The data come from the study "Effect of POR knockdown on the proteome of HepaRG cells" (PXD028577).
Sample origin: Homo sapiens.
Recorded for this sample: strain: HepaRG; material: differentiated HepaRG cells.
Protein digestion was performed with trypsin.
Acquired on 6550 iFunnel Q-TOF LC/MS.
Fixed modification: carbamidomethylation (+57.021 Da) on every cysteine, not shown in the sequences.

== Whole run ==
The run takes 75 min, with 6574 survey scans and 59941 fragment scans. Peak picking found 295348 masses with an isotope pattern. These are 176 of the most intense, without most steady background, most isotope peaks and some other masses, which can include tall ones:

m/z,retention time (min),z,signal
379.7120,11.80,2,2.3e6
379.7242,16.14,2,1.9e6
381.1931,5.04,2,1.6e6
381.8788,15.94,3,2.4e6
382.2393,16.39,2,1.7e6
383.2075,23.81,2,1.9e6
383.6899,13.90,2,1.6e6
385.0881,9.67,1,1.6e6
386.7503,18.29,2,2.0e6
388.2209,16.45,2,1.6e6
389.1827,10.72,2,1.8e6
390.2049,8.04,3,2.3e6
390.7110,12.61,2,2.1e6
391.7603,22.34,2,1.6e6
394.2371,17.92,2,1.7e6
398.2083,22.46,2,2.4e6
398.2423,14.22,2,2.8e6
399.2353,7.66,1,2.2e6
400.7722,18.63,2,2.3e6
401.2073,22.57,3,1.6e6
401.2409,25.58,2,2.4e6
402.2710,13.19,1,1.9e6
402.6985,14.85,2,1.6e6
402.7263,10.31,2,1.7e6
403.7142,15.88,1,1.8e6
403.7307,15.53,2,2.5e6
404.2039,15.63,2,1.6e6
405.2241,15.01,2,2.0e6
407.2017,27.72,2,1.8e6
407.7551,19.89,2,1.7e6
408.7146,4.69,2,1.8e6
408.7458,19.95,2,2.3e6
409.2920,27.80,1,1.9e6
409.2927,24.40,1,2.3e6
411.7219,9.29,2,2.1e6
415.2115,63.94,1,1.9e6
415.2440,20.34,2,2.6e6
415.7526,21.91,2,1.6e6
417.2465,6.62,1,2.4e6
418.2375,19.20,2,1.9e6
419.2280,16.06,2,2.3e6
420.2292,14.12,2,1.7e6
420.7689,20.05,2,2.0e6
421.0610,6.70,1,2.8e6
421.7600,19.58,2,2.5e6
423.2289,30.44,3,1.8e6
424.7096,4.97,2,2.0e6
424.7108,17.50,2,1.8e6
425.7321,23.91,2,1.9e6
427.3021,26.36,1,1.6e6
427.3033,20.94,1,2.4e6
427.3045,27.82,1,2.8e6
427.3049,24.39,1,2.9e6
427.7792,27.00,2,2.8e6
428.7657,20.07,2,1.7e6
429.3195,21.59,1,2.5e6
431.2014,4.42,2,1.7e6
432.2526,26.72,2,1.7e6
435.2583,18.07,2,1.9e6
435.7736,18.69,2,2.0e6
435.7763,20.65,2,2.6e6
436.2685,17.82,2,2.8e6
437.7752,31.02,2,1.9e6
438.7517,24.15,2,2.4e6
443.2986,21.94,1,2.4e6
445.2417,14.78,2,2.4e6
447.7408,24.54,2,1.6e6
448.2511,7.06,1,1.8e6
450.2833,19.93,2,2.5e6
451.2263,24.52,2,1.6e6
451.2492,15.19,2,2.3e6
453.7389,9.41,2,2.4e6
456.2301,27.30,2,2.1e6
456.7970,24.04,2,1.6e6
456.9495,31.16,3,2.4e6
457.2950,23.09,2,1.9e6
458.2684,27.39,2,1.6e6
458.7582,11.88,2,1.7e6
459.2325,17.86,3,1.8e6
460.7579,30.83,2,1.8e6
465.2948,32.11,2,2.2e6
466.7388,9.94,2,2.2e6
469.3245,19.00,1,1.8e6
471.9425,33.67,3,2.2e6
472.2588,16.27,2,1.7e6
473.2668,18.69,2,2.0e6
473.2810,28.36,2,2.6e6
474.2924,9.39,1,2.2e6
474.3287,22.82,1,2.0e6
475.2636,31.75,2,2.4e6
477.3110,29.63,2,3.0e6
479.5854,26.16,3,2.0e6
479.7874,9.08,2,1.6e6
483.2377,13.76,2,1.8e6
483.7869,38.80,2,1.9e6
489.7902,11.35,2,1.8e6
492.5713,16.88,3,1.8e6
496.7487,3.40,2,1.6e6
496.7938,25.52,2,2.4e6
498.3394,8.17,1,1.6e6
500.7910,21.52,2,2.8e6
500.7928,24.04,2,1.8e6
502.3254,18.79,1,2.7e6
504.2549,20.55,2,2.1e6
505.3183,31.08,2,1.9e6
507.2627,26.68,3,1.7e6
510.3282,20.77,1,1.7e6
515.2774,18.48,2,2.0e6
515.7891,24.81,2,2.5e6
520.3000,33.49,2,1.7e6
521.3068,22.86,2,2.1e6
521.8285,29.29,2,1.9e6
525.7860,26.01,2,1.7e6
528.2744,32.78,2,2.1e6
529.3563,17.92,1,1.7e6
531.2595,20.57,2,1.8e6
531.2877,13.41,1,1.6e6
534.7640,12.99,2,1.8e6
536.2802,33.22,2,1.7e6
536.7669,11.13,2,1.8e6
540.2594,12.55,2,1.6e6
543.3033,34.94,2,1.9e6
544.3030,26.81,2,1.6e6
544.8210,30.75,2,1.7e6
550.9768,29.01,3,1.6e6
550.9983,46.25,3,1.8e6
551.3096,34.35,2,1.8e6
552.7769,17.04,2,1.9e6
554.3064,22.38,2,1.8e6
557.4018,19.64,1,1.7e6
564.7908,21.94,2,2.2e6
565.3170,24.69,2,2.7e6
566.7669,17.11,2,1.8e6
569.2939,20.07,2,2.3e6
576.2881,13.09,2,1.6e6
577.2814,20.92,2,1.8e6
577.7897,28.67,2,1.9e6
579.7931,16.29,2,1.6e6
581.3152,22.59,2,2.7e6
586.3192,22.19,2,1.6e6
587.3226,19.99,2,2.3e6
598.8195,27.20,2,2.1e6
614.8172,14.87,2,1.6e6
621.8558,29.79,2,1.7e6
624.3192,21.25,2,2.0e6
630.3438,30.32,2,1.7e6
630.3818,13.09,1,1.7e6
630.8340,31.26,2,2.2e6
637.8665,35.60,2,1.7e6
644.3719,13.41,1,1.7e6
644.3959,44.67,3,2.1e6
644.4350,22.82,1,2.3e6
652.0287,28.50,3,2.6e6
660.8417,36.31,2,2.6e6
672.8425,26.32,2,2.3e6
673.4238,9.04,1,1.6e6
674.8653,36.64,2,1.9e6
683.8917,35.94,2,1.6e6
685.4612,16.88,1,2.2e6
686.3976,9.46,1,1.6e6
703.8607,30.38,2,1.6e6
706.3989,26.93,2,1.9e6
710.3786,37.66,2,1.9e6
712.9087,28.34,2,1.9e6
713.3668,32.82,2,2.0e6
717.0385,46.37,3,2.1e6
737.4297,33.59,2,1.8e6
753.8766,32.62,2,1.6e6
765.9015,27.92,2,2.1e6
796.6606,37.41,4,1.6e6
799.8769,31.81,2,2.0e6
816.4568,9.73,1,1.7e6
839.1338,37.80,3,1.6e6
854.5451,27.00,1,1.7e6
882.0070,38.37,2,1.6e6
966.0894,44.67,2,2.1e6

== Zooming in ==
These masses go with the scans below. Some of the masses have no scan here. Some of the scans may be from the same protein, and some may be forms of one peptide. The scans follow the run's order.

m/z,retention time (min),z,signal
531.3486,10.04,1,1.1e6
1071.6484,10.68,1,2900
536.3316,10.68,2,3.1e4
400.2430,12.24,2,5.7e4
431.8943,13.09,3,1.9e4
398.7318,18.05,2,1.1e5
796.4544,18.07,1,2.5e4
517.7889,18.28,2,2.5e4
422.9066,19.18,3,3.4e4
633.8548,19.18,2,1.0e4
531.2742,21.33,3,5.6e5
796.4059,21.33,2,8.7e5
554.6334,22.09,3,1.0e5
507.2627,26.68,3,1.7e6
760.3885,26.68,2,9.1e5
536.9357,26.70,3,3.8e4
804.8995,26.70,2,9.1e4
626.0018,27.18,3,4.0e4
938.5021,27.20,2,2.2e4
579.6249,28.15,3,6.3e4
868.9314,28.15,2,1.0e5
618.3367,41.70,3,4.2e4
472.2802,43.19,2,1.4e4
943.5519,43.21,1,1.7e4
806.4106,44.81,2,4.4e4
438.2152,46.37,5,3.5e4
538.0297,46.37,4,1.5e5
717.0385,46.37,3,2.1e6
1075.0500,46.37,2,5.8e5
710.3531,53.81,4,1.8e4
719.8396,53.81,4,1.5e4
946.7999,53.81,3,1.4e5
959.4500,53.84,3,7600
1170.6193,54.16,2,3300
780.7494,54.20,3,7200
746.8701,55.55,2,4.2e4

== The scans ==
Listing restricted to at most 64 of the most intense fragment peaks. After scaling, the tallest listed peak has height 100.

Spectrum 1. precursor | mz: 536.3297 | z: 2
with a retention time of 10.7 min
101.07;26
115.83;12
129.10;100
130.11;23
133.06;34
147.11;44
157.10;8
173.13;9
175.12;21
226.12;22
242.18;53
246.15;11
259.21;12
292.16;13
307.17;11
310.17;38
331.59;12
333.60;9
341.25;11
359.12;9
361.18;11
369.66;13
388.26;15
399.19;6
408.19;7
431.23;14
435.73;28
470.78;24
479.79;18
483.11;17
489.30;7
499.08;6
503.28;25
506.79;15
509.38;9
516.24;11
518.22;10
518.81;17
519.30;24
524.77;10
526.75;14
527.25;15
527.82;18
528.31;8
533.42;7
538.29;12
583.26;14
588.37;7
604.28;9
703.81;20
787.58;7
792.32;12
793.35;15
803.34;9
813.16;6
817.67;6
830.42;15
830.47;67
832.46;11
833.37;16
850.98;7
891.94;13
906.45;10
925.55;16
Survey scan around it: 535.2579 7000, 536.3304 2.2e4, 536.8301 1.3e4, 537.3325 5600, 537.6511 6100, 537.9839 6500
Best candidate: LKNQVTQLK, probability 99%
Peak assignments: y1-H2O (129.10) | y7 (830.47) | b2 (242.18) | y1 (147.11) | immonium Q (101.07) | y8-H2O^2 (470.78) | y1-H2O M+1 (130.11) | y8^2 (479.79) | parent-NH3^2 (527.82) | b8 (925.55) | y3 (388.26) | y4 (489.30) | y5 (588.37)

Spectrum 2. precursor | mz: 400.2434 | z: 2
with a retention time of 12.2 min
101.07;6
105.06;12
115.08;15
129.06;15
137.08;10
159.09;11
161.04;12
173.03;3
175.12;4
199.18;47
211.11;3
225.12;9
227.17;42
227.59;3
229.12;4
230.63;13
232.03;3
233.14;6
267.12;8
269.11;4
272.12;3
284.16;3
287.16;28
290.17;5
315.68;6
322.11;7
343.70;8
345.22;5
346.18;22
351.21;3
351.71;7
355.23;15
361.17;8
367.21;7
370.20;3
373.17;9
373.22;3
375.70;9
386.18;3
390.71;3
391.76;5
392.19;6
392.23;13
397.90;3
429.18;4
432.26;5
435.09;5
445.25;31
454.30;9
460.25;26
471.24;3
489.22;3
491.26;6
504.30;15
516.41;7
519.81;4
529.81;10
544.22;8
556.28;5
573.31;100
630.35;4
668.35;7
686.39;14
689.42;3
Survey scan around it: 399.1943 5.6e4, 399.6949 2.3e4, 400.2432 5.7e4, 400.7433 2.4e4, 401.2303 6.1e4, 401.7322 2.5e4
Best candidate: ILQVGNR, probability 65%; IIQVGNR, probability 30%
Leucine and isoleucine cannot be told apart here.
Peak assignments (best match): y5 (573.31) | a2 (199.18) | b2 (227.17) | y4 (445.25) | y5^2 (287.16) | y3 (346.18) | b3 (355.23) | y6 (686.39) | b4 (454.30) | y6^2 (343.70) | immonium Q (101.07) | y5-NH3 (556.28) | y1 (175.12)

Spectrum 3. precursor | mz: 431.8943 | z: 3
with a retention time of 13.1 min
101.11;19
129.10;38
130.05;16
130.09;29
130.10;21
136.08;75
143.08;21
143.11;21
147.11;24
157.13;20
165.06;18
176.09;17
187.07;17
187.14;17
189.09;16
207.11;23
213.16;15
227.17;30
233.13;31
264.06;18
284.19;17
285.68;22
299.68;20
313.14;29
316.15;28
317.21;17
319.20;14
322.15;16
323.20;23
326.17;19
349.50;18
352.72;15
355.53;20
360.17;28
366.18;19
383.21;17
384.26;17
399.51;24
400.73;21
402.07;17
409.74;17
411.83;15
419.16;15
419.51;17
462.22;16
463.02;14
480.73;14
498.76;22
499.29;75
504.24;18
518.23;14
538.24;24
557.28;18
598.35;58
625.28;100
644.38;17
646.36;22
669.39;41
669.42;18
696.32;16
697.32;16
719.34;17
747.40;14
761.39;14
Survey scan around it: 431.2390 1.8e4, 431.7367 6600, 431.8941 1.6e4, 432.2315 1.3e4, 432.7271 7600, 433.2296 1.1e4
Best candidate: KVVGDVAYDEAK, probability 99%
Peak assignments: y5 (625.28) | b5 (499.29) | immonium Y (136.08) | b6 (598.35) | b7 (669.39) | y1-H2O (129.10) | y1-NH3 (130.09) | y5^2 (313.14) | y1 (147.11) | b6^2 (299.68) | a1 (101.11) | b4 (384.26) | y4 (462.22) | y6 (696.32)

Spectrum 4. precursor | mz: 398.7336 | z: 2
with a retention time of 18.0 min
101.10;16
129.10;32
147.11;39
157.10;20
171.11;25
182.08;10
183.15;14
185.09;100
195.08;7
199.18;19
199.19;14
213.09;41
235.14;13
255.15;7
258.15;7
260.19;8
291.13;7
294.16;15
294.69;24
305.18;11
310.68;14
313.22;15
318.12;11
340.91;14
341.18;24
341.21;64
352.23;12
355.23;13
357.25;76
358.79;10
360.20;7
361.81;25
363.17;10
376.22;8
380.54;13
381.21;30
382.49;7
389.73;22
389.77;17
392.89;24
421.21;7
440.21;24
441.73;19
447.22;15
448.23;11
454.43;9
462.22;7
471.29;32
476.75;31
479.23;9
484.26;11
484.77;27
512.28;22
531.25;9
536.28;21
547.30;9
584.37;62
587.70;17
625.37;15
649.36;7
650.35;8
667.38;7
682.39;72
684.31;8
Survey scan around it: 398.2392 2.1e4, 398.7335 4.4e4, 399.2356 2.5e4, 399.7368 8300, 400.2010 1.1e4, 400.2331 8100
Best candidate: DPLNPIK, probability 99%
Peak assignments: a2 (185.09) | y3 (357.25) | y6^2 (341.21) | y5 (584.37) | b2 (213.09) | y1 (147.11) | y4 (471.29) | y1-H2O (129.10) | b4 (440.21) | parent-H2O^2 (389.73) | b6 (650.35) | y2 (260.19) | b2-H2O (195.08)

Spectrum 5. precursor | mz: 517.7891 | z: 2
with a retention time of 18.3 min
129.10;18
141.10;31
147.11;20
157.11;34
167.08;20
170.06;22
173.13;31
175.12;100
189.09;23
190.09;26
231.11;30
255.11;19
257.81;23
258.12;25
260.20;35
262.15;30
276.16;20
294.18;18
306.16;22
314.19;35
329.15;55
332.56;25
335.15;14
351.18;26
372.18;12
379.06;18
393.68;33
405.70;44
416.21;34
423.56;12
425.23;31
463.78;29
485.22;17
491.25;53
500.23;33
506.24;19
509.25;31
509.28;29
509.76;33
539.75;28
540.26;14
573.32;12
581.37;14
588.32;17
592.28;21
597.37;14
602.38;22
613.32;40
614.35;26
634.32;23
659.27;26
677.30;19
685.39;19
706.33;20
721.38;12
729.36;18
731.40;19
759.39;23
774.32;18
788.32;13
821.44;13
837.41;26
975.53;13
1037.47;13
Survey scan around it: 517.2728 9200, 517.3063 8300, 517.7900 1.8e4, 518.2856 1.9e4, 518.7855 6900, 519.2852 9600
Best candidate: RFSDIQIR, probability 25%; another sequence or form, probability 75%
Peak assignments: y1 (175.12) | y1-H2O (157.11) | parent-NH3^2 (509.28) | b4 (506.24) | y6 (731.40) | b6-H2O (729.36)

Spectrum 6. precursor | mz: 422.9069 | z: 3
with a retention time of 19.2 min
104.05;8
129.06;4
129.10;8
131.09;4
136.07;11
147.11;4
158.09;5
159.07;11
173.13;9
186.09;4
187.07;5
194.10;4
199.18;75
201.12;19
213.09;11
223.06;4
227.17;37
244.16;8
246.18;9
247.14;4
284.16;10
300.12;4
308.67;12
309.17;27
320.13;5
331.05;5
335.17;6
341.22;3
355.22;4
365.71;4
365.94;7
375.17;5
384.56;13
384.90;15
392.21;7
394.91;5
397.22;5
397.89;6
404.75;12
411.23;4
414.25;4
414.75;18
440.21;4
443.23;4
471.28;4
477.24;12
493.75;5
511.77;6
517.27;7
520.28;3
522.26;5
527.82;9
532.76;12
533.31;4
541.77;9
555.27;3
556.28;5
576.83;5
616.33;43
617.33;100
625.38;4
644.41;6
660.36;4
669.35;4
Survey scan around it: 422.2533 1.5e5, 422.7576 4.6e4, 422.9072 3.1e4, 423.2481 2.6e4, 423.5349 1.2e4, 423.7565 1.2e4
Relative to scan 4, the neutral mass is about 470.25 Da heavier. The peaks in common include scan 4's b2, b4 and y1.
Best candidate: DPLNPIKQDVK, probability 90%
Peak assignments: y10^3 M+1 (384.90) | y10^3 (384.56) | b2 (213.09) | y9^2 (527.82) | y2 (246.18) | y1 (147.11) | b4 (440.21) | y7^2 (414.25) | y8^2 (471.28)

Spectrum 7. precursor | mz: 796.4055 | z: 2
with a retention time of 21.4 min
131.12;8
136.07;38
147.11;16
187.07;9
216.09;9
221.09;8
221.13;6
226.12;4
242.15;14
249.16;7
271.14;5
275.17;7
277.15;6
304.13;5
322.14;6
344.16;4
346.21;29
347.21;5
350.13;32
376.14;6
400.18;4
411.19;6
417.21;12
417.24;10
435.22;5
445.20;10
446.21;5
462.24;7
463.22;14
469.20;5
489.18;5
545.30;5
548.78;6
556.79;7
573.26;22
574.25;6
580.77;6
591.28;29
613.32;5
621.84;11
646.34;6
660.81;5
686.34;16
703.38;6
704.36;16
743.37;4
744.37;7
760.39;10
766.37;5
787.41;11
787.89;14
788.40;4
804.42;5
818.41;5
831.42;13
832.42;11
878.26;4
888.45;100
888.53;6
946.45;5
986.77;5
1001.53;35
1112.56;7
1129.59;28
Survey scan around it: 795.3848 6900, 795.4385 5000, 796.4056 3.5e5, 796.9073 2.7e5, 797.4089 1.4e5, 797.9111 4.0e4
Best candidate: EGYLQIGANTQAAQK, probability 99%
Peak assignments: y9 (888.45) | immonium Y (136.07) | y10 (1001.53) | b3 (350.13) | b5 (591.28) | y3 (346.21) | y11 (1129.59) | b5-H2O (573.26) | b6-H2O (686.34) | y1 (147.11) | b6 (704.36) | b4 (463.22) | parent-NH3^2 (787.89) | internal LQ (242.15) | y8 (831.42) | parent-H2O^2 (787.41) | y12^2 (621.84) | b8 (832.42) | y7 (760.39) | y4 (417.24) | b4-H2O (445.20) | b2 (187.07) | internal NT (216.09) | internal GY (221.09) | y2 (275.17) | y11-NH3 (1112.56) | y11-NH3^2 (556.79) | b5-NH3 (574.25) | a3 (322.14) | y6 (646.34) | y13^2 (703.38) | a8 (804.42) | y12-NH3^2 (613.32) | y5 (545.30) | internal QAA (271.14) | b9 (946.45) | internal NTQ (344.16) | b7-H2O (743.37)

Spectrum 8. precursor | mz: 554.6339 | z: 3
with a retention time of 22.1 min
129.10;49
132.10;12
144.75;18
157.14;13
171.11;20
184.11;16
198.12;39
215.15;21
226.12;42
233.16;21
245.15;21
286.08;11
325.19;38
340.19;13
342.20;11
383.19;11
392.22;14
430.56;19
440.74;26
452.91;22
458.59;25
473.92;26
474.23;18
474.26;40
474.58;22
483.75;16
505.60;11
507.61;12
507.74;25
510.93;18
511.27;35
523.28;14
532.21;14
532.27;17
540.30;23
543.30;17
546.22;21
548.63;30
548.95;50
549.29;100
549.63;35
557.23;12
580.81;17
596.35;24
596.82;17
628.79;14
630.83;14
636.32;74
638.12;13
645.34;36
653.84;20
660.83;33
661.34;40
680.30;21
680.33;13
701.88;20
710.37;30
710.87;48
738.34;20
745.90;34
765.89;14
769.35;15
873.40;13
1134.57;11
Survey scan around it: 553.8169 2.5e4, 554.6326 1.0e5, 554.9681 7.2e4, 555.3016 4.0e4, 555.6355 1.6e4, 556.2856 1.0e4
Best candidate: K[+43.0058]AVEKPPQTEHIEL, probability 30%; another sequence or form, probability 70%
Peak assignments: b11-NH3^2 (636.32) | parent-NH3^3 (548.95) | y12^2 M+1 (710.87) | b2-NH3 (226.12) | y12^3 M+1 (474.26) | b3-NH3 (325.19) | y13^2 (745.90) | y11^2 (660.83) | parent-H2O^3 (548.63) | y12^2 (710.37) | y12^3 (473.92) | a2 (215.15) | y9^2 (532.27) | y8^2 (483.75) | b13^2 (765.89) | y9-H2O^2 (523.28) | b6-NH3^2 (340.19) | y1 (132.10) | b10-NH3 (1134.57)

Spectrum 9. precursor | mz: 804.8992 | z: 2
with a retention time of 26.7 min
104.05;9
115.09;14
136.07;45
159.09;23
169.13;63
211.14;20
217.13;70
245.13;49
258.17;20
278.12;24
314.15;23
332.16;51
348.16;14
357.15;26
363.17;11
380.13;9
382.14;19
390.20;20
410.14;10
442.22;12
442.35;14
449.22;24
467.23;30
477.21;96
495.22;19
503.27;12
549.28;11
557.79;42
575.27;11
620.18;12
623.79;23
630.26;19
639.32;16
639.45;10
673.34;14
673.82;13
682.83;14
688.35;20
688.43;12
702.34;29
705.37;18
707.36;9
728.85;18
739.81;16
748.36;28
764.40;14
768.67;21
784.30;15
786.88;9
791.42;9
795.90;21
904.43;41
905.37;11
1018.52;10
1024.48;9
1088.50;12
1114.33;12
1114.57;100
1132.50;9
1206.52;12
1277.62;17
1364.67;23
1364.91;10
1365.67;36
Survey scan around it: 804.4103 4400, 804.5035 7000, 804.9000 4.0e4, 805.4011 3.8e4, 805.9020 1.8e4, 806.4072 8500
Best candidate: LMSYPLSEGQLDQK, probability 99%
Peak assignments: y10 (1114.57) | b4-H2O (477.21) | a2 (217.13) | b3 (332.16) | b2 (245.13) | immonium Y (136.07) | y10^2 (557.79) | y8 (904.43) | y12 M+1 (1365.67) | a4 (467.23) | y13^2 (748.36) | b3-H2O (314.15) | y12 (1364.67) | parent-H2O^2 (795.90) | y3 (390.20) | internal PL (211.14) | y6 (688.35) | b4 (495.22) | internal MSY (382.14) | b6 (705.37) | y11 (1277.62) | y11^2 (639.32) | y12^2 (682.83) | internal SYP (348.16) | y12-H2O^2 (673.82) | b10-H2O (1088.50) | y10-NH3^2 (549.28) | immonium M (104.05)

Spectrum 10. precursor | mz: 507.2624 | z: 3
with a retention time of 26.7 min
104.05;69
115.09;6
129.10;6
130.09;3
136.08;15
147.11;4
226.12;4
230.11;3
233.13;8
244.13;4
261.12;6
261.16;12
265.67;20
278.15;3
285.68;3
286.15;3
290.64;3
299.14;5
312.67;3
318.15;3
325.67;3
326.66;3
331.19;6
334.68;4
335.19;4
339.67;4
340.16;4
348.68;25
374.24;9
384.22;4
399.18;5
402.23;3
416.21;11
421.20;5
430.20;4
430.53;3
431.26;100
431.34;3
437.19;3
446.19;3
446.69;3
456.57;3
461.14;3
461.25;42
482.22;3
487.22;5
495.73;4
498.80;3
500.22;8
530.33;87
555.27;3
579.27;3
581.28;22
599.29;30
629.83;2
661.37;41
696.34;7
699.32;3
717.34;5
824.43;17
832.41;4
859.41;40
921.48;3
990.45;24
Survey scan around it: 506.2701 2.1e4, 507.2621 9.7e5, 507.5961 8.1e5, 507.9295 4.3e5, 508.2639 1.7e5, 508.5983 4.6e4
Best candidate: NFHTVPYMVGINK, probability 99%
Peak assignments: y4 (431.26) | y5 (530.33) | immonium M (104.05) | y8^2 (461.25) | y6 (661.37) | b7 (859.41) | b5 (599.29) | b6^2 (348.68) | b8 (990.45) | b5-H2O (581.28) | y5^2 (265.67) | y7 (824.43) | immonium Y (136.08) | y2 (261.16) | y3 (374.24) | internal PY-CO (233.13) | b4 (500.22) | b6 (696.34) | y1-H2O (129.10) | y6^2 (331.19) | internal PY (261.12) | b7-H2O^2 (421.20) | b3 (399.18) | b8-NH3^2 (487.22) | b6-H2O^2 (339.67) | y2-NH3 (244.13) | b8^2 (495.73) | internal VGIN (384.22) | b6-NH3^2 (340.16) | y1 (147.11) | b7^2 (430.20) | y8 (921.48) | y1-NH3 (130.09) | y11^2 (629.83)

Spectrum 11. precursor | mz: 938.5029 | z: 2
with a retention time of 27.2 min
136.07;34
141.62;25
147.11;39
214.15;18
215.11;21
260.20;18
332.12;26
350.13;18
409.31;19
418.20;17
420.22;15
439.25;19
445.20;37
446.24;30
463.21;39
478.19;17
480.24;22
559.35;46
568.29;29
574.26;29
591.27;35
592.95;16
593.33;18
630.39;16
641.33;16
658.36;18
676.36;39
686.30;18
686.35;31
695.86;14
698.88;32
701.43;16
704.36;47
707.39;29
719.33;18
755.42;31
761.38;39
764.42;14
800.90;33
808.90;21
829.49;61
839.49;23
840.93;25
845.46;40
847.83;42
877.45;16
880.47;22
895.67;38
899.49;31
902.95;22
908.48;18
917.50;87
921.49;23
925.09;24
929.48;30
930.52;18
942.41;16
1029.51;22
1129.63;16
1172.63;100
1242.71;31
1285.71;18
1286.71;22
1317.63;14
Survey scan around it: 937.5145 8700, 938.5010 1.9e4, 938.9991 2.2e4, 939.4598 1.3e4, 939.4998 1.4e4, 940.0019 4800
Against scan 7, this peptide measures about 284.19 Da heavier. The peaks in common include that scan's b3, b4, b5, b6 and y1. Shifted by that mass: that scan's y2 to 559.35 (y4 here), y3 to 630.39 (y5 here), y4 to 701.43 (y6 here), y5 to 829.49 (y7 here), y6 to 930.52 (y8 here).
Best candidate: EGYLQIGANTQAAQK[+43.0058]LK, probability 85%; another sequence or form, probability 15%
Peak assignments: y11 (1172.63) | y7 (829.49) | b6 (704.36) | y4 (559.35) | y15^2 (845.46) | a6 (676.36) | b4 (463.21) | b7 (761.38) | y1 (147.11) | b4-H2O (445.20) | b5 (591.27) | immonium Y (136.07) | y13-NH3^2 (698.88) | y14-NH3^2 (755.42) | b6-H2O (686.35) | parent-H2O^2 (929.48) | b5-NH3 (574.26) | y13^2 (707.39) | b3-H2O (332.12) | y12 M+1 (1286.71) | b10-H2O (1029.51) | b15^2 (808.90) | y12 (1285.71) | y8 (930.52) | b3 (350.13) | y2 (260.20) | y5 (630.39) | y6 (701.43) | b13 (1317.63)

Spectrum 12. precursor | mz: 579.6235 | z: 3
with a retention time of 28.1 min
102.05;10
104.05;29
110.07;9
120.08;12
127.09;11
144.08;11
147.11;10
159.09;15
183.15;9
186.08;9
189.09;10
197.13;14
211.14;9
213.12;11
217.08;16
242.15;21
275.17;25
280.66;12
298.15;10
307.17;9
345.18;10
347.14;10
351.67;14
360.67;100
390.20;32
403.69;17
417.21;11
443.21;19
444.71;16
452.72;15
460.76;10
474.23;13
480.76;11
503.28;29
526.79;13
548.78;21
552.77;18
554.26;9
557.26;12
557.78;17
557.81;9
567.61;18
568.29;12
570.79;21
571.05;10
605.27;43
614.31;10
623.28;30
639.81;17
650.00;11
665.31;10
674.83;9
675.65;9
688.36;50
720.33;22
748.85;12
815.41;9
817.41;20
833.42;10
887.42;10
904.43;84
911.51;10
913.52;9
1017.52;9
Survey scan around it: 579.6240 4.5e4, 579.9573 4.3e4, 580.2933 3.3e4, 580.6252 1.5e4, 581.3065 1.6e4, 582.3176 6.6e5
Against scan 9, the neutral mass is about 128.06 Da heavier. Shared peaks include that scan's y3, y6, y8 and y10^2. Shifted by that mass: that scan's b4 to 623.28 (b5 here), b6 to 833.42 (b7 here).
Best candidate: QLMSYPLSEGQLDQK, probability 99%
Peak assignments: y8 (904.43) | y6 (688.36) | b5-H2O (605.27) | y3 (390.20) | b5 (623.28) | y4 (503.28) | immonium M (104.05) | y2 (275.17) | b6 (720.33) | y10-H2O^2 (548.78) | y7 (817.41) | y10^2 (557.78) | internal SE (217.08) | y8^2 (452.72) | y5-NH3 (614.31) | b7 (833.42) | immonium E (102.05) | internal SE-CO (189.09) | y1 (147.11) | b7-H2O (815.41) | internal GQ (186.08) | internal PL-CO (183.15) | y9 (1017.52) | y5-H2O^2 (307.17) | internal PL (211.14)

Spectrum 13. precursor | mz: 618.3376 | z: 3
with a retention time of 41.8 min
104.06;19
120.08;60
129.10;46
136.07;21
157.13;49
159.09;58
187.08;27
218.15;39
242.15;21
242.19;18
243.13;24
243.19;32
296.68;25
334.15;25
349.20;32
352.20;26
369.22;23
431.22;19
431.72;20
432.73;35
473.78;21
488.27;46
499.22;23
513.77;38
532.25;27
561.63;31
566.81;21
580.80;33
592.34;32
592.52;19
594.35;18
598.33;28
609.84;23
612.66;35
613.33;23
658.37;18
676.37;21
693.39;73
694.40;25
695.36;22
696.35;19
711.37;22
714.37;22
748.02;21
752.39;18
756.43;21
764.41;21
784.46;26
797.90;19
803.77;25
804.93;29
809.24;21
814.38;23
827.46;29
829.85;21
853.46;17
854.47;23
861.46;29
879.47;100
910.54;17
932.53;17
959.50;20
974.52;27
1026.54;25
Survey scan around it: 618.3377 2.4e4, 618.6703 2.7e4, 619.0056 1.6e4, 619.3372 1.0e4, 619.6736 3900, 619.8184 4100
Best candidate: LKDK[+43.0058]EVAFWTNLFAK, probability 50%; LK[+43.0058]DKEVAFWTNLFAK, probability 20%; [+43.0058]-LKDKEVAFWTNLFAK, probability 15%; another sequence or form, probability 15%
The peaks do not settle the modification site.
Peak assignments (best match): y7 (879.47) | y6 (693.39) | immonium F (120.08) | immonium W (159.09) | y1-H2O (129.10) | y2 (218.15) | y8^2 (513.77) | parent-NH3^3 (612.66) | b9^2 (580.80) | y5 (592.34) | y7-H2O (861.46) | b7 (827.46) | b8 (974.52) | y5^2 (296.68) | y8 (1026.54) | b6 (756.43) | y6-NH3 (676.37) | y7-NH3^2 (431.72) | y13-NH3^2 (797.90) | b2 (242.19)

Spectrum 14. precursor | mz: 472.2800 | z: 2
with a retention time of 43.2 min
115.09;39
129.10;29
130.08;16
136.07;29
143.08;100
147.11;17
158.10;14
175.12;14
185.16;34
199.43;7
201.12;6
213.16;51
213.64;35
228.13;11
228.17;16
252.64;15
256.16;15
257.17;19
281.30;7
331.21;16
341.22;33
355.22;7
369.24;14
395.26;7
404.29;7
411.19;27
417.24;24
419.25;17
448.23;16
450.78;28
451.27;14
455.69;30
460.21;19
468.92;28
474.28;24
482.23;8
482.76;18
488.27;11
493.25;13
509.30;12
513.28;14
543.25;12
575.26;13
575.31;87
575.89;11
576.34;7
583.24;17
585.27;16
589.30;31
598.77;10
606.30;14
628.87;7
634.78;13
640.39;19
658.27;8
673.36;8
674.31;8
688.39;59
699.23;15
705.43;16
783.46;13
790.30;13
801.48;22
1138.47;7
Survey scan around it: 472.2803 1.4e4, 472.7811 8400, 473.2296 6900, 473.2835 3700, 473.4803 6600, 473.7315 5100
Best candidate: [+43.0058]-VLLSALER, probability 90%
Peak assignments: b1 (143.08) | y5 (575.31) | y6 (688.39) | a1 (115.09) | y3 (417.24) | y7 (801.48) | b6 (640.39) | a2 (228.17) | b2 (256.16) | b3 (369.24) | y1 (175.12) | y7-H2O (783.46) | b5-H2O (509.30)

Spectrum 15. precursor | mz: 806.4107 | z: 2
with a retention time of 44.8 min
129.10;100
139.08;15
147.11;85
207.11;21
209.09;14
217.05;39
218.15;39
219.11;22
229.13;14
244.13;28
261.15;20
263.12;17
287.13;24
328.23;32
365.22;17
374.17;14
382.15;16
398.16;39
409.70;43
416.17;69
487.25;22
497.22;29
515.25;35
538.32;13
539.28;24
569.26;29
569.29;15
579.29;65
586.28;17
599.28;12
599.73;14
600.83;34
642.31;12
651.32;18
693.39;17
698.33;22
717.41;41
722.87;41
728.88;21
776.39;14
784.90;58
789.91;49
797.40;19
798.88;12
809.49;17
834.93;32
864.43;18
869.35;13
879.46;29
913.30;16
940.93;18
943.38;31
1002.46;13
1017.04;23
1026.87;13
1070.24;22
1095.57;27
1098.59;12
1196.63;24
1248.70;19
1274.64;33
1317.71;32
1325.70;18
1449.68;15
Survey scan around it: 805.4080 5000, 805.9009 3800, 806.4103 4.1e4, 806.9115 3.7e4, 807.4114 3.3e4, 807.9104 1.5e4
Best candidate: DK[+43.0058]EVAFWTNLFAK, probability 40%; [+43.0058]-DKEVAFWTNLFAK, probability 35%; another sequence or form, probability 25%
The peaks do not settle the modification site.
Peak assignments (best match): y1-H2O (129.10) | y1 (147.11) | b3 (416.17) | y2 (218.15) | b3-H2O (398.16) | b4 (515.25) | b4-H2O (497.22) | y7 (879.46) | b5-NH3 (569.26) | y10 (1196.63) | b2 (287.13) | a4 (487.25) | parent-H2O^2 (797.40) | y11 (1325.70) | b5 (586.28) | y6 (693.39) | y3 (365.22) | b8-H2O (1002.46)

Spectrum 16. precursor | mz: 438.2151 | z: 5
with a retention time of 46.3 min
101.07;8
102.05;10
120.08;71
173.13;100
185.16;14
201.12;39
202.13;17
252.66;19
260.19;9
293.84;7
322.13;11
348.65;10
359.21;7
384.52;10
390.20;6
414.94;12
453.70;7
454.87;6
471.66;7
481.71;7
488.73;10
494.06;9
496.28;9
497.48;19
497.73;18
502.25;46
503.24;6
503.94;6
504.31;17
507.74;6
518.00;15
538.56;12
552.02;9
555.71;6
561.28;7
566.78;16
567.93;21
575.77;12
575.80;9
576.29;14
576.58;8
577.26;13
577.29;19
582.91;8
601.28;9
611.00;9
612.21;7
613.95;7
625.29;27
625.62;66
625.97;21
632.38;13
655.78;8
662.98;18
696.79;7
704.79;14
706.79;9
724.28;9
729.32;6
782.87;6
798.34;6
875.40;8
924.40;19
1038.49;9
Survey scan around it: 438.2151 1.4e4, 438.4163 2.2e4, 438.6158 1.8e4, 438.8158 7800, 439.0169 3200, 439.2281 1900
Best candidate: unidentified

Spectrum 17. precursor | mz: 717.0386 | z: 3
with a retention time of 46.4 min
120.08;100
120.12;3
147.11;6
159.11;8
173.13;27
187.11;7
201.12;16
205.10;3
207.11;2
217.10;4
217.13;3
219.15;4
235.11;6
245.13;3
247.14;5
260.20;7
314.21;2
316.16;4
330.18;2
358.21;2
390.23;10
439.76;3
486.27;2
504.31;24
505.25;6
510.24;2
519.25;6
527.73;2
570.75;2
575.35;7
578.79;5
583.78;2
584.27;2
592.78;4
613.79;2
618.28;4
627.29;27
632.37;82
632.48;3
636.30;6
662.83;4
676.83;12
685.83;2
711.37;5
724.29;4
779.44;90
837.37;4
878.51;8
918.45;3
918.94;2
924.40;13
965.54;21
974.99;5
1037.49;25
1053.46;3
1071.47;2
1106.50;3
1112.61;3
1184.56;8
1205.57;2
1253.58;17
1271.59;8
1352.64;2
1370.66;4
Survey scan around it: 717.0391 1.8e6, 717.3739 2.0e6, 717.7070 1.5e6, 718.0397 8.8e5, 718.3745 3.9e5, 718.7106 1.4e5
Best candidate: TVIGDHGDELFSVFGAPFLK, probability 99%
Peak assignments: immonium F (120.08) | y7 (779.44) | y6 (632.37) | b12-H2O^2 (627.29) | a2 (173.13) | b10 (1037.49) | y4 (504.31) | y9 (965.54) | b12-H2O (1253.58) | b2 (201.12) | b9 (924.40) | b13-H2O^2 (676.83) | y7^2 (390.23) | y8 (878.51) | internal SV-CO (159.11) | b11 (1184.56) | b12 (1271.59) | y5 (575.35) | internal SV (187.11) | y2 (260.20) | b12^2 (636.30) | y1 (147.11) | b10^2 (519.25) | internal FS (235.11) | parent-NH3^3 (711.37) | internal VF (247.14) | y18^2 (974.99) | internal APF (316.16) | internal VF-CO (219.15) | b13 (1370.66) | internal FS-H2O (217.10) | b11^2 (592.78) | internal PF-CO (217.13) | y8^2 (439.76) | internal PF (245.13) | internal FG (205.10) | y17^2 (918.45) | y10 (1112.61) | internal PFL (358.21) | b13-H2O (1352.64) | b3 (314.21) | b10-H2O^2 (510.24) | b11-H2O^2 (583.78) | internal FS-CO (207.11) | b13^2 (685.83)

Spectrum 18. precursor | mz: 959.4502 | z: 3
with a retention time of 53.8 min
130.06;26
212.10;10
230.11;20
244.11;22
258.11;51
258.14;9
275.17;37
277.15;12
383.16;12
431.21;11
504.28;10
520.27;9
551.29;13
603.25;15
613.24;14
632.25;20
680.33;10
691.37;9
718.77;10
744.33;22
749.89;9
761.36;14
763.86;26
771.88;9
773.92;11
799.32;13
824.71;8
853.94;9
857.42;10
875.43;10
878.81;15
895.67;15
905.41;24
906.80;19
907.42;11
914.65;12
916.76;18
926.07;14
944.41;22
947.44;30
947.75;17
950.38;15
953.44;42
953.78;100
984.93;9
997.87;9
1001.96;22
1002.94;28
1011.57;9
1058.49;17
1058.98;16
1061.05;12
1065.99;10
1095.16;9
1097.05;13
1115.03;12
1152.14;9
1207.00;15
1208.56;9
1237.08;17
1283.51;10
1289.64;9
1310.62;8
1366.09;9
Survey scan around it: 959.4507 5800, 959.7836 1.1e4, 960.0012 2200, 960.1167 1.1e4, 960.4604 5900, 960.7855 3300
Best candidate: QEFGWLIPMQLMSYPLSEGQLDQK, carrying a potassium ion in place of a proton (+37.956 Da) at an undetermined site, probability 40%; another sequence or form, probability 60%
Peak assignments: parent-NH3^3 (953.78) | b2 (258.11) | y16^2 (953.44) | y2 (275.17) | b6-NH3 (744.33) | y17^2 (1001.96) | y16-H2O^2 (944.41) | y23^3 (916.76) | y18^2 (1058.49) | b6 (761.36) | y19^2 (1115.03) | b7-NH3 (857.42) | y2-NH3 (258.14)

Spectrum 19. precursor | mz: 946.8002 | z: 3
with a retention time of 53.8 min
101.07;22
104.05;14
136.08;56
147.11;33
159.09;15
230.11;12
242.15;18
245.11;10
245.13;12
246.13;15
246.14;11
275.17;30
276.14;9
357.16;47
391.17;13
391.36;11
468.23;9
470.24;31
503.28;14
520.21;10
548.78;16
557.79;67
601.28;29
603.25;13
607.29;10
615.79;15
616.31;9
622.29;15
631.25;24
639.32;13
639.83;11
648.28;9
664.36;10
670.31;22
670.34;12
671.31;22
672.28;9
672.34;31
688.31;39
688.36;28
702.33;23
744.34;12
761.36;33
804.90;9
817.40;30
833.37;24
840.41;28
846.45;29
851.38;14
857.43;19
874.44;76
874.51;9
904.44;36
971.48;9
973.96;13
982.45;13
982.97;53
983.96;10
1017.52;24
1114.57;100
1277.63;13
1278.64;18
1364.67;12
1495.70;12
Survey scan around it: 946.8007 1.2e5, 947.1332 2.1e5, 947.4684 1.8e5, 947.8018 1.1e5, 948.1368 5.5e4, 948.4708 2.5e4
Against scan 12, this peptide measures about 1101.53 Da heavier. Shared peaks include that scan's y1, y2, y4, y6, y7, y8, y9 and y10^2.
Best candidate: QEFGWLIPMQLMSYPLSEGQLDQK, probability 99%
Peak assignments: y10 (1114.57) | b7 (874.44) | y10^2 (557.79) | immonium Y (136.08) | y17^2 (982.97) | internal PMQ (357.16) | internal PMQLMS (688.31) | y8 (904.44) | b6 (761.36) | y1 (147.11) | internal IPMQ (470.24) | y7 (817.40) | y2 (275.17) | a7 (846.45) | internal PMQLM (601.28) | y6 (688.36) | y9 (1017.52) | b5-NH3 (631.25) | a1 (101.07) | b7-NH3 (857.43) | y11 M+1 (1278.64) | y10-H2O^2 (548.78) | immonium W (159.09) | y4 (503.28) | immonium M (104.05) | y11 (1277.63) | internal FGW (391.17) | y11^2 (639.32) | y17-H2O^2 (973.96) | internal LM (245.13) | y13 (1495.70) | b6-NH3 (744.34) | y12 (1364.67) | a2 (230.11) | y6-H2O (670.34) | internal EFGW (520.21) | b8 (971.48) | b5 (648.28) | y14^2 (804.90)

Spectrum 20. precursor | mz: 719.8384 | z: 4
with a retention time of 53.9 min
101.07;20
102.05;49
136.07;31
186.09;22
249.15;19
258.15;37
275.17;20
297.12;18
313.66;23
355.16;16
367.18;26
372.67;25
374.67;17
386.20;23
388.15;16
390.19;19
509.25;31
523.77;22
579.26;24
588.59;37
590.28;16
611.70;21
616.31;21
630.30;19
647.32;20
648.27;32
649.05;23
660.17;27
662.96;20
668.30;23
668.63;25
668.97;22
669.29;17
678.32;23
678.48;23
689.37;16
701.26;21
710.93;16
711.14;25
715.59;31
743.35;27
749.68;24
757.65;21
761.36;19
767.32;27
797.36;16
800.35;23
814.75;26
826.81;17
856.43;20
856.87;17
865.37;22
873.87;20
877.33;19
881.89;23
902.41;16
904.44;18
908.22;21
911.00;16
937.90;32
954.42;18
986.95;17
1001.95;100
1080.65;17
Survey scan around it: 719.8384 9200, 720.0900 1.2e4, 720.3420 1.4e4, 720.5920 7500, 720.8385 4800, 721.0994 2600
Best candidate: QEFGWLIPMQLMSYPLSEGQLDQK + a calcium ion in place of two protons (+37.947 Da) (site open), probability 35%; another sequence or form, probability 65%
Peak assignments: y17^2 (1001.95) | immonium E (102.05) | y2-NH3 (258.15) | b5 (648.27) | parent-NH3^4 (715.59) | immonium Y (136.07) | y13^2 (767.32) | b6-H2O (743.35) | b7-H2O (856.43) | a1 (101.07) | y2 (275.17) | b6 (761.36) | b3-NH3 (388.15)

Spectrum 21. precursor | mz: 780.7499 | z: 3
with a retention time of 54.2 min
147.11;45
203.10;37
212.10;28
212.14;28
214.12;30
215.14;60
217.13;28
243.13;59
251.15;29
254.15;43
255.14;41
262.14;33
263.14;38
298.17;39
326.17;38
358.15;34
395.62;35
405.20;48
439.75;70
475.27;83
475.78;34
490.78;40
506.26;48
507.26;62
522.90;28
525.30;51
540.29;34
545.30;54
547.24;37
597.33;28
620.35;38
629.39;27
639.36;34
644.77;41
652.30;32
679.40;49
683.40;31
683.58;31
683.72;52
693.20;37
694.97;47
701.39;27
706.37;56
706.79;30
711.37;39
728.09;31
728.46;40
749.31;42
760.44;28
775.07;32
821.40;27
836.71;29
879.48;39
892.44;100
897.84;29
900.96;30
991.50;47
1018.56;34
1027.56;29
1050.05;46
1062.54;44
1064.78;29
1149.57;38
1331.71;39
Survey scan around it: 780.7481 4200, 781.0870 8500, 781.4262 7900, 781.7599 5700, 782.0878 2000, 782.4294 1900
Best candidate: IEPLSPELVAAASAVADSLPFDK, probability 99%
Peak assignments: y8 (892.44) | a2 (215.14) | b2 (243.13) | y6 (706.37) | y4 (506.26) | y9 (991.50) | y10 (1062.54) | b8 (879.48) | internal PLS (298.17) | b14-H2O (1331.71) | y11 (1149.57) | y2 (262.14) | parent-NH3^3 (775.07) | internal AAA (214.12) | y7 (821.40)

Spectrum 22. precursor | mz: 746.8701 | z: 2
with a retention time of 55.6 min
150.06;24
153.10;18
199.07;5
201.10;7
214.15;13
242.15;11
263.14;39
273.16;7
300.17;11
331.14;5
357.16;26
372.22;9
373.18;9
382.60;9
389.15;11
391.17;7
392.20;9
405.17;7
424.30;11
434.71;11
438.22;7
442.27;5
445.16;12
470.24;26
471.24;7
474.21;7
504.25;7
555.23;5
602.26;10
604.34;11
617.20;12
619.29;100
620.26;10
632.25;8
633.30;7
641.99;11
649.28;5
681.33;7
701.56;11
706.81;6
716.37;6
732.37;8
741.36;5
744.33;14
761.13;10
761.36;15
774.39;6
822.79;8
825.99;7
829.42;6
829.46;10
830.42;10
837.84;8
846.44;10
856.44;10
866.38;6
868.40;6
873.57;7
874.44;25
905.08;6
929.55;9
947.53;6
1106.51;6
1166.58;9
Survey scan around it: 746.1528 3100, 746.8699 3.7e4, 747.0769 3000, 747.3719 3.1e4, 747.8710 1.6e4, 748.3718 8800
Best candidate: QEFGWLIPMQLM, probability 80%; another sequence or form, probability 20%
Peak assignments: y5 (619.29) | y2 (263.14) | internal PMQ (357.16) | internal IPMQ (470.24) | b7 (874.44) | y1 (150.06) | b6 (761.36) | b6-NH3 (744.33) | b4-NH3 (445.16) | a7 (846.44) | y5-NH3 (602.26) | b7-H2O (856.44) | y6 (732.37) | b3 (405.17) | internal FGW (391.17)

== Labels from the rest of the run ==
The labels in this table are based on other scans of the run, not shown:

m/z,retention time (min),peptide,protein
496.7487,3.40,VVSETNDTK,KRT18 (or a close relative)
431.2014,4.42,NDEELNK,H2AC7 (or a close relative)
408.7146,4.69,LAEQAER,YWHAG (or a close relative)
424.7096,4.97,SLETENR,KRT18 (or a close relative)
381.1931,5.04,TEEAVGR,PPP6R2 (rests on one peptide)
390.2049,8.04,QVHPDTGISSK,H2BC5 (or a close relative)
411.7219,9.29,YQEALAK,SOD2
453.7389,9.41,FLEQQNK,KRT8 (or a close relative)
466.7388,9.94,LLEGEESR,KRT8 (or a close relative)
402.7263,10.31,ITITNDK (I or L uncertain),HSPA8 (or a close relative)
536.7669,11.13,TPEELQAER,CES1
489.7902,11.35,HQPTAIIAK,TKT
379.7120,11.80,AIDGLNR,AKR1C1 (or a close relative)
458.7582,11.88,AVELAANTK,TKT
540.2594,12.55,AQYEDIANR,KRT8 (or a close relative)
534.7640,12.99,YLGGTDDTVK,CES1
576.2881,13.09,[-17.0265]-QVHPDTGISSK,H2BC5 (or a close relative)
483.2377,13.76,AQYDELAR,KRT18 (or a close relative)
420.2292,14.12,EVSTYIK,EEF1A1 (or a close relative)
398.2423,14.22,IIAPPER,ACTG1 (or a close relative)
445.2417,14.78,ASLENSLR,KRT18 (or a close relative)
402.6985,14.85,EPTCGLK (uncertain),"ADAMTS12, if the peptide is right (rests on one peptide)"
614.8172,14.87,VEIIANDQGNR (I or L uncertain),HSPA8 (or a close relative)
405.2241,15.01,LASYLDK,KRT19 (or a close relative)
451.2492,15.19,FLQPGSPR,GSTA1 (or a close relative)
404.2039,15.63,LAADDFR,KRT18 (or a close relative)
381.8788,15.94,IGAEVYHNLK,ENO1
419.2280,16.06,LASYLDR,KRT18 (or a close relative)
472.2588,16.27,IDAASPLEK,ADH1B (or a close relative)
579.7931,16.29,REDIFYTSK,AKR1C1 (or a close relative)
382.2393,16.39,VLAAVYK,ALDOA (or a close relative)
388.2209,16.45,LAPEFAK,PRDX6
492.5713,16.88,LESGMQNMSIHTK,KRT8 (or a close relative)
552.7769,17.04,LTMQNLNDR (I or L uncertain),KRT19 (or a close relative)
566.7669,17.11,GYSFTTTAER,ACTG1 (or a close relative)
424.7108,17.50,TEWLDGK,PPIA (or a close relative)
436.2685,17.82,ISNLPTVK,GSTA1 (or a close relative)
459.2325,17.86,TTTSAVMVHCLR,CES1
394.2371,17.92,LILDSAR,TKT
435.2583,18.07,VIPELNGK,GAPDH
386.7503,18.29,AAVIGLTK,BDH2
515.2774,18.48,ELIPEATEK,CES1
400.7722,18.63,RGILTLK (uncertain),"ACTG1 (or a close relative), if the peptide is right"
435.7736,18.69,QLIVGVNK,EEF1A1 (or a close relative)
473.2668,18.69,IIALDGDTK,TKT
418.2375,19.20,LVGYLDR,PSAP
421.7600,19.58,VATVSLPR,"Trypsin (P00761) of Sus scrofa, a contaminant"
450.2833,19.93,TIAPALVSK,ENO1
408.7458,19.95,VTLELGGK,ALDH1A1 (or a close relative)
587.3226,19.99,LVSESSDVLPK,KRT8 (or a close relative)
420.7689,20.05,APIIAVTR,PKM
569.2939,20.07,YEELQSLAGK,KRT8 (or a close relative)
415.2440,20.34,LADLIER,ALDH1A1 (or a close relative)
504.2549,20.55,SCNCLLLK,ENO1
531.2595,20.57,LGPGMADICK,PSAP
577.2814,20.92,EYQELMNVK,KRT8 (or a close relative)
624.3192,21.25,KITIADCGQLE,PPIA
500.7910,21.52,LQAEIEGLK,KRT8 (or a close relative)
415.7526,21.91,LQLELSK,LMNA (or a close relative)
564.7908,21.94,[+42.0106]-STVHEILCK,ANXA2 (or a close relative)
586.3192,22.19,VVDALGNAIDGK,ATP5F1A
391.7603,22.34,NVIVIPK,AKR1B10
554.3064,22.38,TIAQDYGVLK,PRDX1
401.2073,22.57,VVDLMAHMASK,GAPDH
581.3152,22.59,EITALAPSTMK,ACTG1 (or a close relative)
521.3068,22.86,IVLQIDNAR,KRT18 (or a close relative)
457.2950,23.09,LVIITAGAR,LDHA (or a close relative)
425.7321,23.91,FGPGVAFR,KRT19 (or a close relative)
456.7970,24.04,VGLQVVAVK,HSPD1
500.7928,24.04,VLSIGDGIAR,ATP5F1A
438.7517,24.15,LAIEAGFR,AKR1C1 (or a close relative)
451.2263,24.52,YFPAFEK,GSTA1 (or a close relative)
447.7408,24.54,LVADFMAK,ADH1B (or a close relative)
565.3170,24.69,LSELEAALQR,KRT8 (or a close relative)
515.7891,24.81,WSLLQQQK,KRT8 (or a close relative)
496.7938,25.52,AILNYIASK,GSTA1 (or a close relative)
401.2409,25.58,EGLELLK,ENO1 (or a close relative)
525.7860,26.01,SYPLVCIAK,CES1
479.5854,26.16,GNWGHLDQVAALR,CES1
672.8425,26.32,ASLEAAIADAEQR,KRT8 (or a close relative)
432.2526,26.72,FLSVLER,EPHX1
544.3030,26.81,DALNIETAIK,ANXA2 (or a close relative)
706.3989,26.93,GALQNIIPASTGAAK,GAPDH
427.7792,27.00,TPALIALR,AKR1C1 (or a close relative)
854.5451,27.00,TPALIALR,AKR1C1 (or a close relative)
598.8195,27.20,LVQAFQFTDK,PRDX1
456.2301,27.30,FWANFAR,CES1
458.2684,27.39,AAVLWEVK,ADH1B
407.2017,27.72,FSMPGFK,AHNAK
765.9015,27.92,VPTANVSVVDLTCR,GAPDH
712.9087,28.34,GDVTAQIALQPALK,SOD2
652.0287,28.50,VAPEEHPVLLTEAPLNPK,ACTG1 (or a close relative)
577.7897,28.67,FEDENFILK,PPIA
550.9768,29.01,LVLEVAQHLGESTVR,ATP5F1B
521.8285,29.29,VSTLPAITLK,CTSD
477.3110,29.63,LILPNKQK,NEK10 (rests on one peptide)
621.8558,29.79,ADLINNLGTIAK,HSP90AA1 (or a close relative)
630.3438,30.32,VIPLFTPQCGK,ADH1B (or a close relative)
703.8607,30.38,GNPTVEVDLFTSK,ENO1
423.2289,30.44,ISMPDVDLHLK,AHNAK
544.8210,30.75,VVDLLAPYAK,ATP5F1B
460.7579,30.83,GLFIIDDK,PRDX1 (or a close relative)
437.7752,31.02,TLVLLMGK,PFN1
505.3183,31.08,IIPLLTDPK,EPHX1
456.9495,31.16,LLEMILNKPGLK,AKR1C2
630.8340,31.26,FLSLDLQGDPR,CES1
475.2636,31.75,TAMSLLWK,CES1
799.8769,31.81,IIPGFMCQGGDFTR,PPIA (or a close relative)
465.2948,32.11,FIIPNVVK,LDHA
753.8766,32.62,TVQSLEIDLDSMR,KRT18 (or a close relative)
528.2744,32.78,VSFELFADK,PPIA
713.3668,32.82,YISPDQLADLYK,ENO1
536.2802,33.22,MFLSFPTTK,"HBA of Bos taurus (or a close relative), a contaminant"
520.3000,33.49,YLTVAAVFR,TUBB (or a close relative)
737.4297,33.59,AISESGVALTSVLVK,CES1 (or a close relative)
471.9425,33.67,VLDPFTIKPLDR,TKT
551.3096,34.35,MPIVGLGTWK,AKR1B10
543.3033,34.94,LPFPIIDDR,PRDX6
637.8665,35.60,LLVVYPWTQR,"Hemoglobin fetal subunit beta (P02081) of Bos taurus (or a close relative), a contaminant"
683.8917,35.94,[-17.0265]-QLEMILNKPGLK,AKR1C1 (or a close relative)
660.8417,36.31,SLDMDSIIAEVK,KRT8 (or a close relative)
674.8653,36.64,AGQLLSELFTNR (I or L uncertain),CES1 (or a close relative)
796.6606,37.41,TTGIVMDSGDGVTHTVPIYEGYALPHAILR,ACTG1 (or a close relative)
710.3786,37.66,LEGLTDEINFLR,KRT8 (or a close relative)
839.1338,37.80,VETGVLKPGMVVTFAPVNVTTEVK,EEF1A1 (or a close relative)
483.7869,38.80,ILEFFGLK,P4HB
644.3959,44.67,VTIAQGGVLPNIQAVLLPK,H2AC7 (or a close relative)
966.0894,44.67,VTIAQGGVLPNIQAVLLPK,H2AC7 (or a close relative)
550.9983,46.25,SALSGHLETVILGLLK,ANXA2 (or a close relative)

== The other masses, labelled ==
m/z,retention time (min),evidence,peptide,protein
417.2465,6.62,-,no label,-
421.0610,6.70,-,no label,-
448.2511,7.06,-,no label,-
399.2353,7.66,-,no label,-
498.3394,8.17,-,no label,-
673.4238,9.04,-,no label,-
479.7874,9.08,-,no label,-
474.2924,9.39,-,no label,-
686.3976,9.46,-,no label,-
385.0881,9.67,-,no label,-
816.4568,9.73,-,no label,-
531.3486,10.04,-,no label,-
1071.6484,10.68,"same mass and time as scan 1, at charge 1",LKNQVTQLK,MTHFD1
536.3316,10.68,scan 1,LKNQVTQLK,MTHFD1
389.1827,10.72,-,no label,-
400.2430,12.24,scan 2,ILQVGNR (I or L uncertain),MTHFD1 (or a close relative)
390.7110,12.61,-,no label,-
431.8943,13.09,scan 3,KVVGDVAYDEAK,MTHFD1
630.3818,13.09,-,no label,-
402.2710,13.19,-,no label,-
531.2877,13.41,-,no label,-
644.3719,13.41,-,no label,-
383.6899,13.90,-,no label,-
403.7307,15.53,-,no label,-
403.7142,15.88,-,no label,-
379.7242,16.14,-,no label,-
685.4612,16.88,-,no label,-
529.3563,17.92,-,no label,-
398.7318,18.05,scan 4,DPLNPIK,PPA1
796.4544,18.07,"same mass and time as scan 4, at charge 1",DPLNPIK,PPA1
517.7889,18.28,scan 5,RFSDIQIR (only a guess),"MTHFD1, if the peptide is right"
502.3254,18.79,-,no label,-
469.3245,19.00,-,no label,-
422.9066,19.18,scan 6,DPLNPIKQDVK,PPA1
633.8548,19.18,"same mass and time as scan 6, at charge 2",DPLNPIKQDVK,PPA1
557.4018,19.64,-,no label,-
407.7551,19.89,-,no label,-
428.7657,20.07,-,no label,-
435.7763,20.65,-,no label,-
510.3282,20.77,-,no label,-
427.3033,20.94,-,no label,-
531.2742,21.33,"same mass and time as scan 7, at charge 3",EGYLQIGANTQAAQK,CES1
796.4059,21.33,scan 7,EGYLQIGANTQAAQK,CES1
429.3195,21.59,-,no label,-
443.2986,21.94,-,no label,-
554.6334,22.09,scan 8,K[+43.0058]AVEKPPQTEHIEL (only a guess),"CES1, if the peptide is right"
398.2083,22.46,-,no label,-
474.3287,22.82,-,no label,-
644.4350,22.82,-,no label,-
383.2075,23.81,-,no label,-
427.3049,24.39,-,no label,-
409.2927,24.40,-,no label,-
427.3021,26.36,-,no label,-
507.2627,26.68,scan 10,NFHTVPYMVGINK,CES1
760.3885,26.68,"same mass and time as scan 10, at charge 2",NFHTVPYMVGINK,CES1
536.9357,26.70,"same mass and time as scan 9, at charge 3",LMSYPLSEGQLDQK,CES1
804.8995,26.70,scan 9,LMSYPLSEGQLDQK,CES1
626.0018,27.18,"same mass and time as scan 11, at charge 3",EGYLQIGANTQAAQK[+43.0058]LK,CES1
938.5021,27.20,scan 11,EGYLQIGANTQAAQK[+43.0058]LK,CES1
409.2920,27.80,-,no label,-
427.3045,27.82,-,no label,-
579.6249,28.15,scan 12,QLMSYPLSEGQLDQK,CES1
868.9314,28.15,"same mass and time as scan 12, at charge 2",QLMSYPLSEGQLDQK,CES1
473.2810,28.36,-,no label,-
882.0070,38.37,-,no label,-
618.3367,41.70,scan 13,LKDK[+43.0058]EVAFWTNLFAK (site uncertain),CES1
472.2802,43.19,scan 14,[+43.0058]-VLLSALER,MTHFD1
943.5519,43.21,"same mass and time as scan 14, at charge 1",[+43.0058]-VLLSALER,MTHFD1
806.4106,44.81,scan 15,DK[+43.0058]EVAFWTNLFAK (only a guess),"CES1, if the peptide is right"
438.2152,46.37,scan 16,no label,-
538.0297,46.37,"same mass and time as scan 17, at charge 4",TVIGDHGDELFSVFGAPFLK,CES1
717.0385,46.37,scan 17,TVIGDHGDELFSVFGAPFLK,CES1
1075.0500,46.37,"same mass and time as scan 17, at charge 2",TVIGDHGDELFSVFGAPFLK,CES1
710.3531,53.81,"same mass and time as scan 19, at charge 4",QEFGWLIPMQLMSYPLSEGQLDQK,CES1
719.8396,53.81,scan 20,QEFGWLIPMQLMSYPLSEGQLDQK + a calcium ion in place of two protons (+37.947 Da) (site open) (only a guess),"CES1, if the peptide is right"
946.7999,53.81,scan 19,QEFGWLIPMQLMSYPLSEGQLDQK,CES1
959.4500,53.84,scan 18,"QEFGWLIPMQLMSYPLSEGQLDQK and a potassium ion in place of a proton (+37.956 Da), position not fixed by the fragments (only a guess)","CES1, if the peptide is right"
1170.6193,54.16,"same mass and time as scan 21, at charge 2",IEPLSPELVAAASAVADSLPFDK,MRPS31
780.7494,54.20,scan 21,IEPLSPELVAAASAVADSLPFDK,MRPS31
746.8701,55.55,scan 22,QEFGWLIPMQLM (uncertain),"CES1, if the peptide is right"
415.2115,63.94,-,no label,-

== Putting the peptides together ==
- Scans 1, 2, 3 and 14: 4 peptides of C-1-tetrahydrofolate synthase, cytoplasmic (MTHFD1, P11586). These scans cover residues 20-28, 40-46, 251-262 and 355-362 of its 935 residues. 1 of the peptides could also come from a close relative. Scan 5 may belong here too.
- Scans 4 and 6: 2 peptides of Inorganic pyrophosphatase (PPA1, Q15181). These scans cover residues 64-74 of its 289 residues.
- Scans 7, 9, 10, 11, 12, 13, 17 and 19: 8 peptides of Liver carboxylesterase 1 (CES1, P23141). These scans cover residues 340-376, 463-482 and 524-553 of its 567 residues. Scans 8, 15, 18, 20 and 22 may belong here too.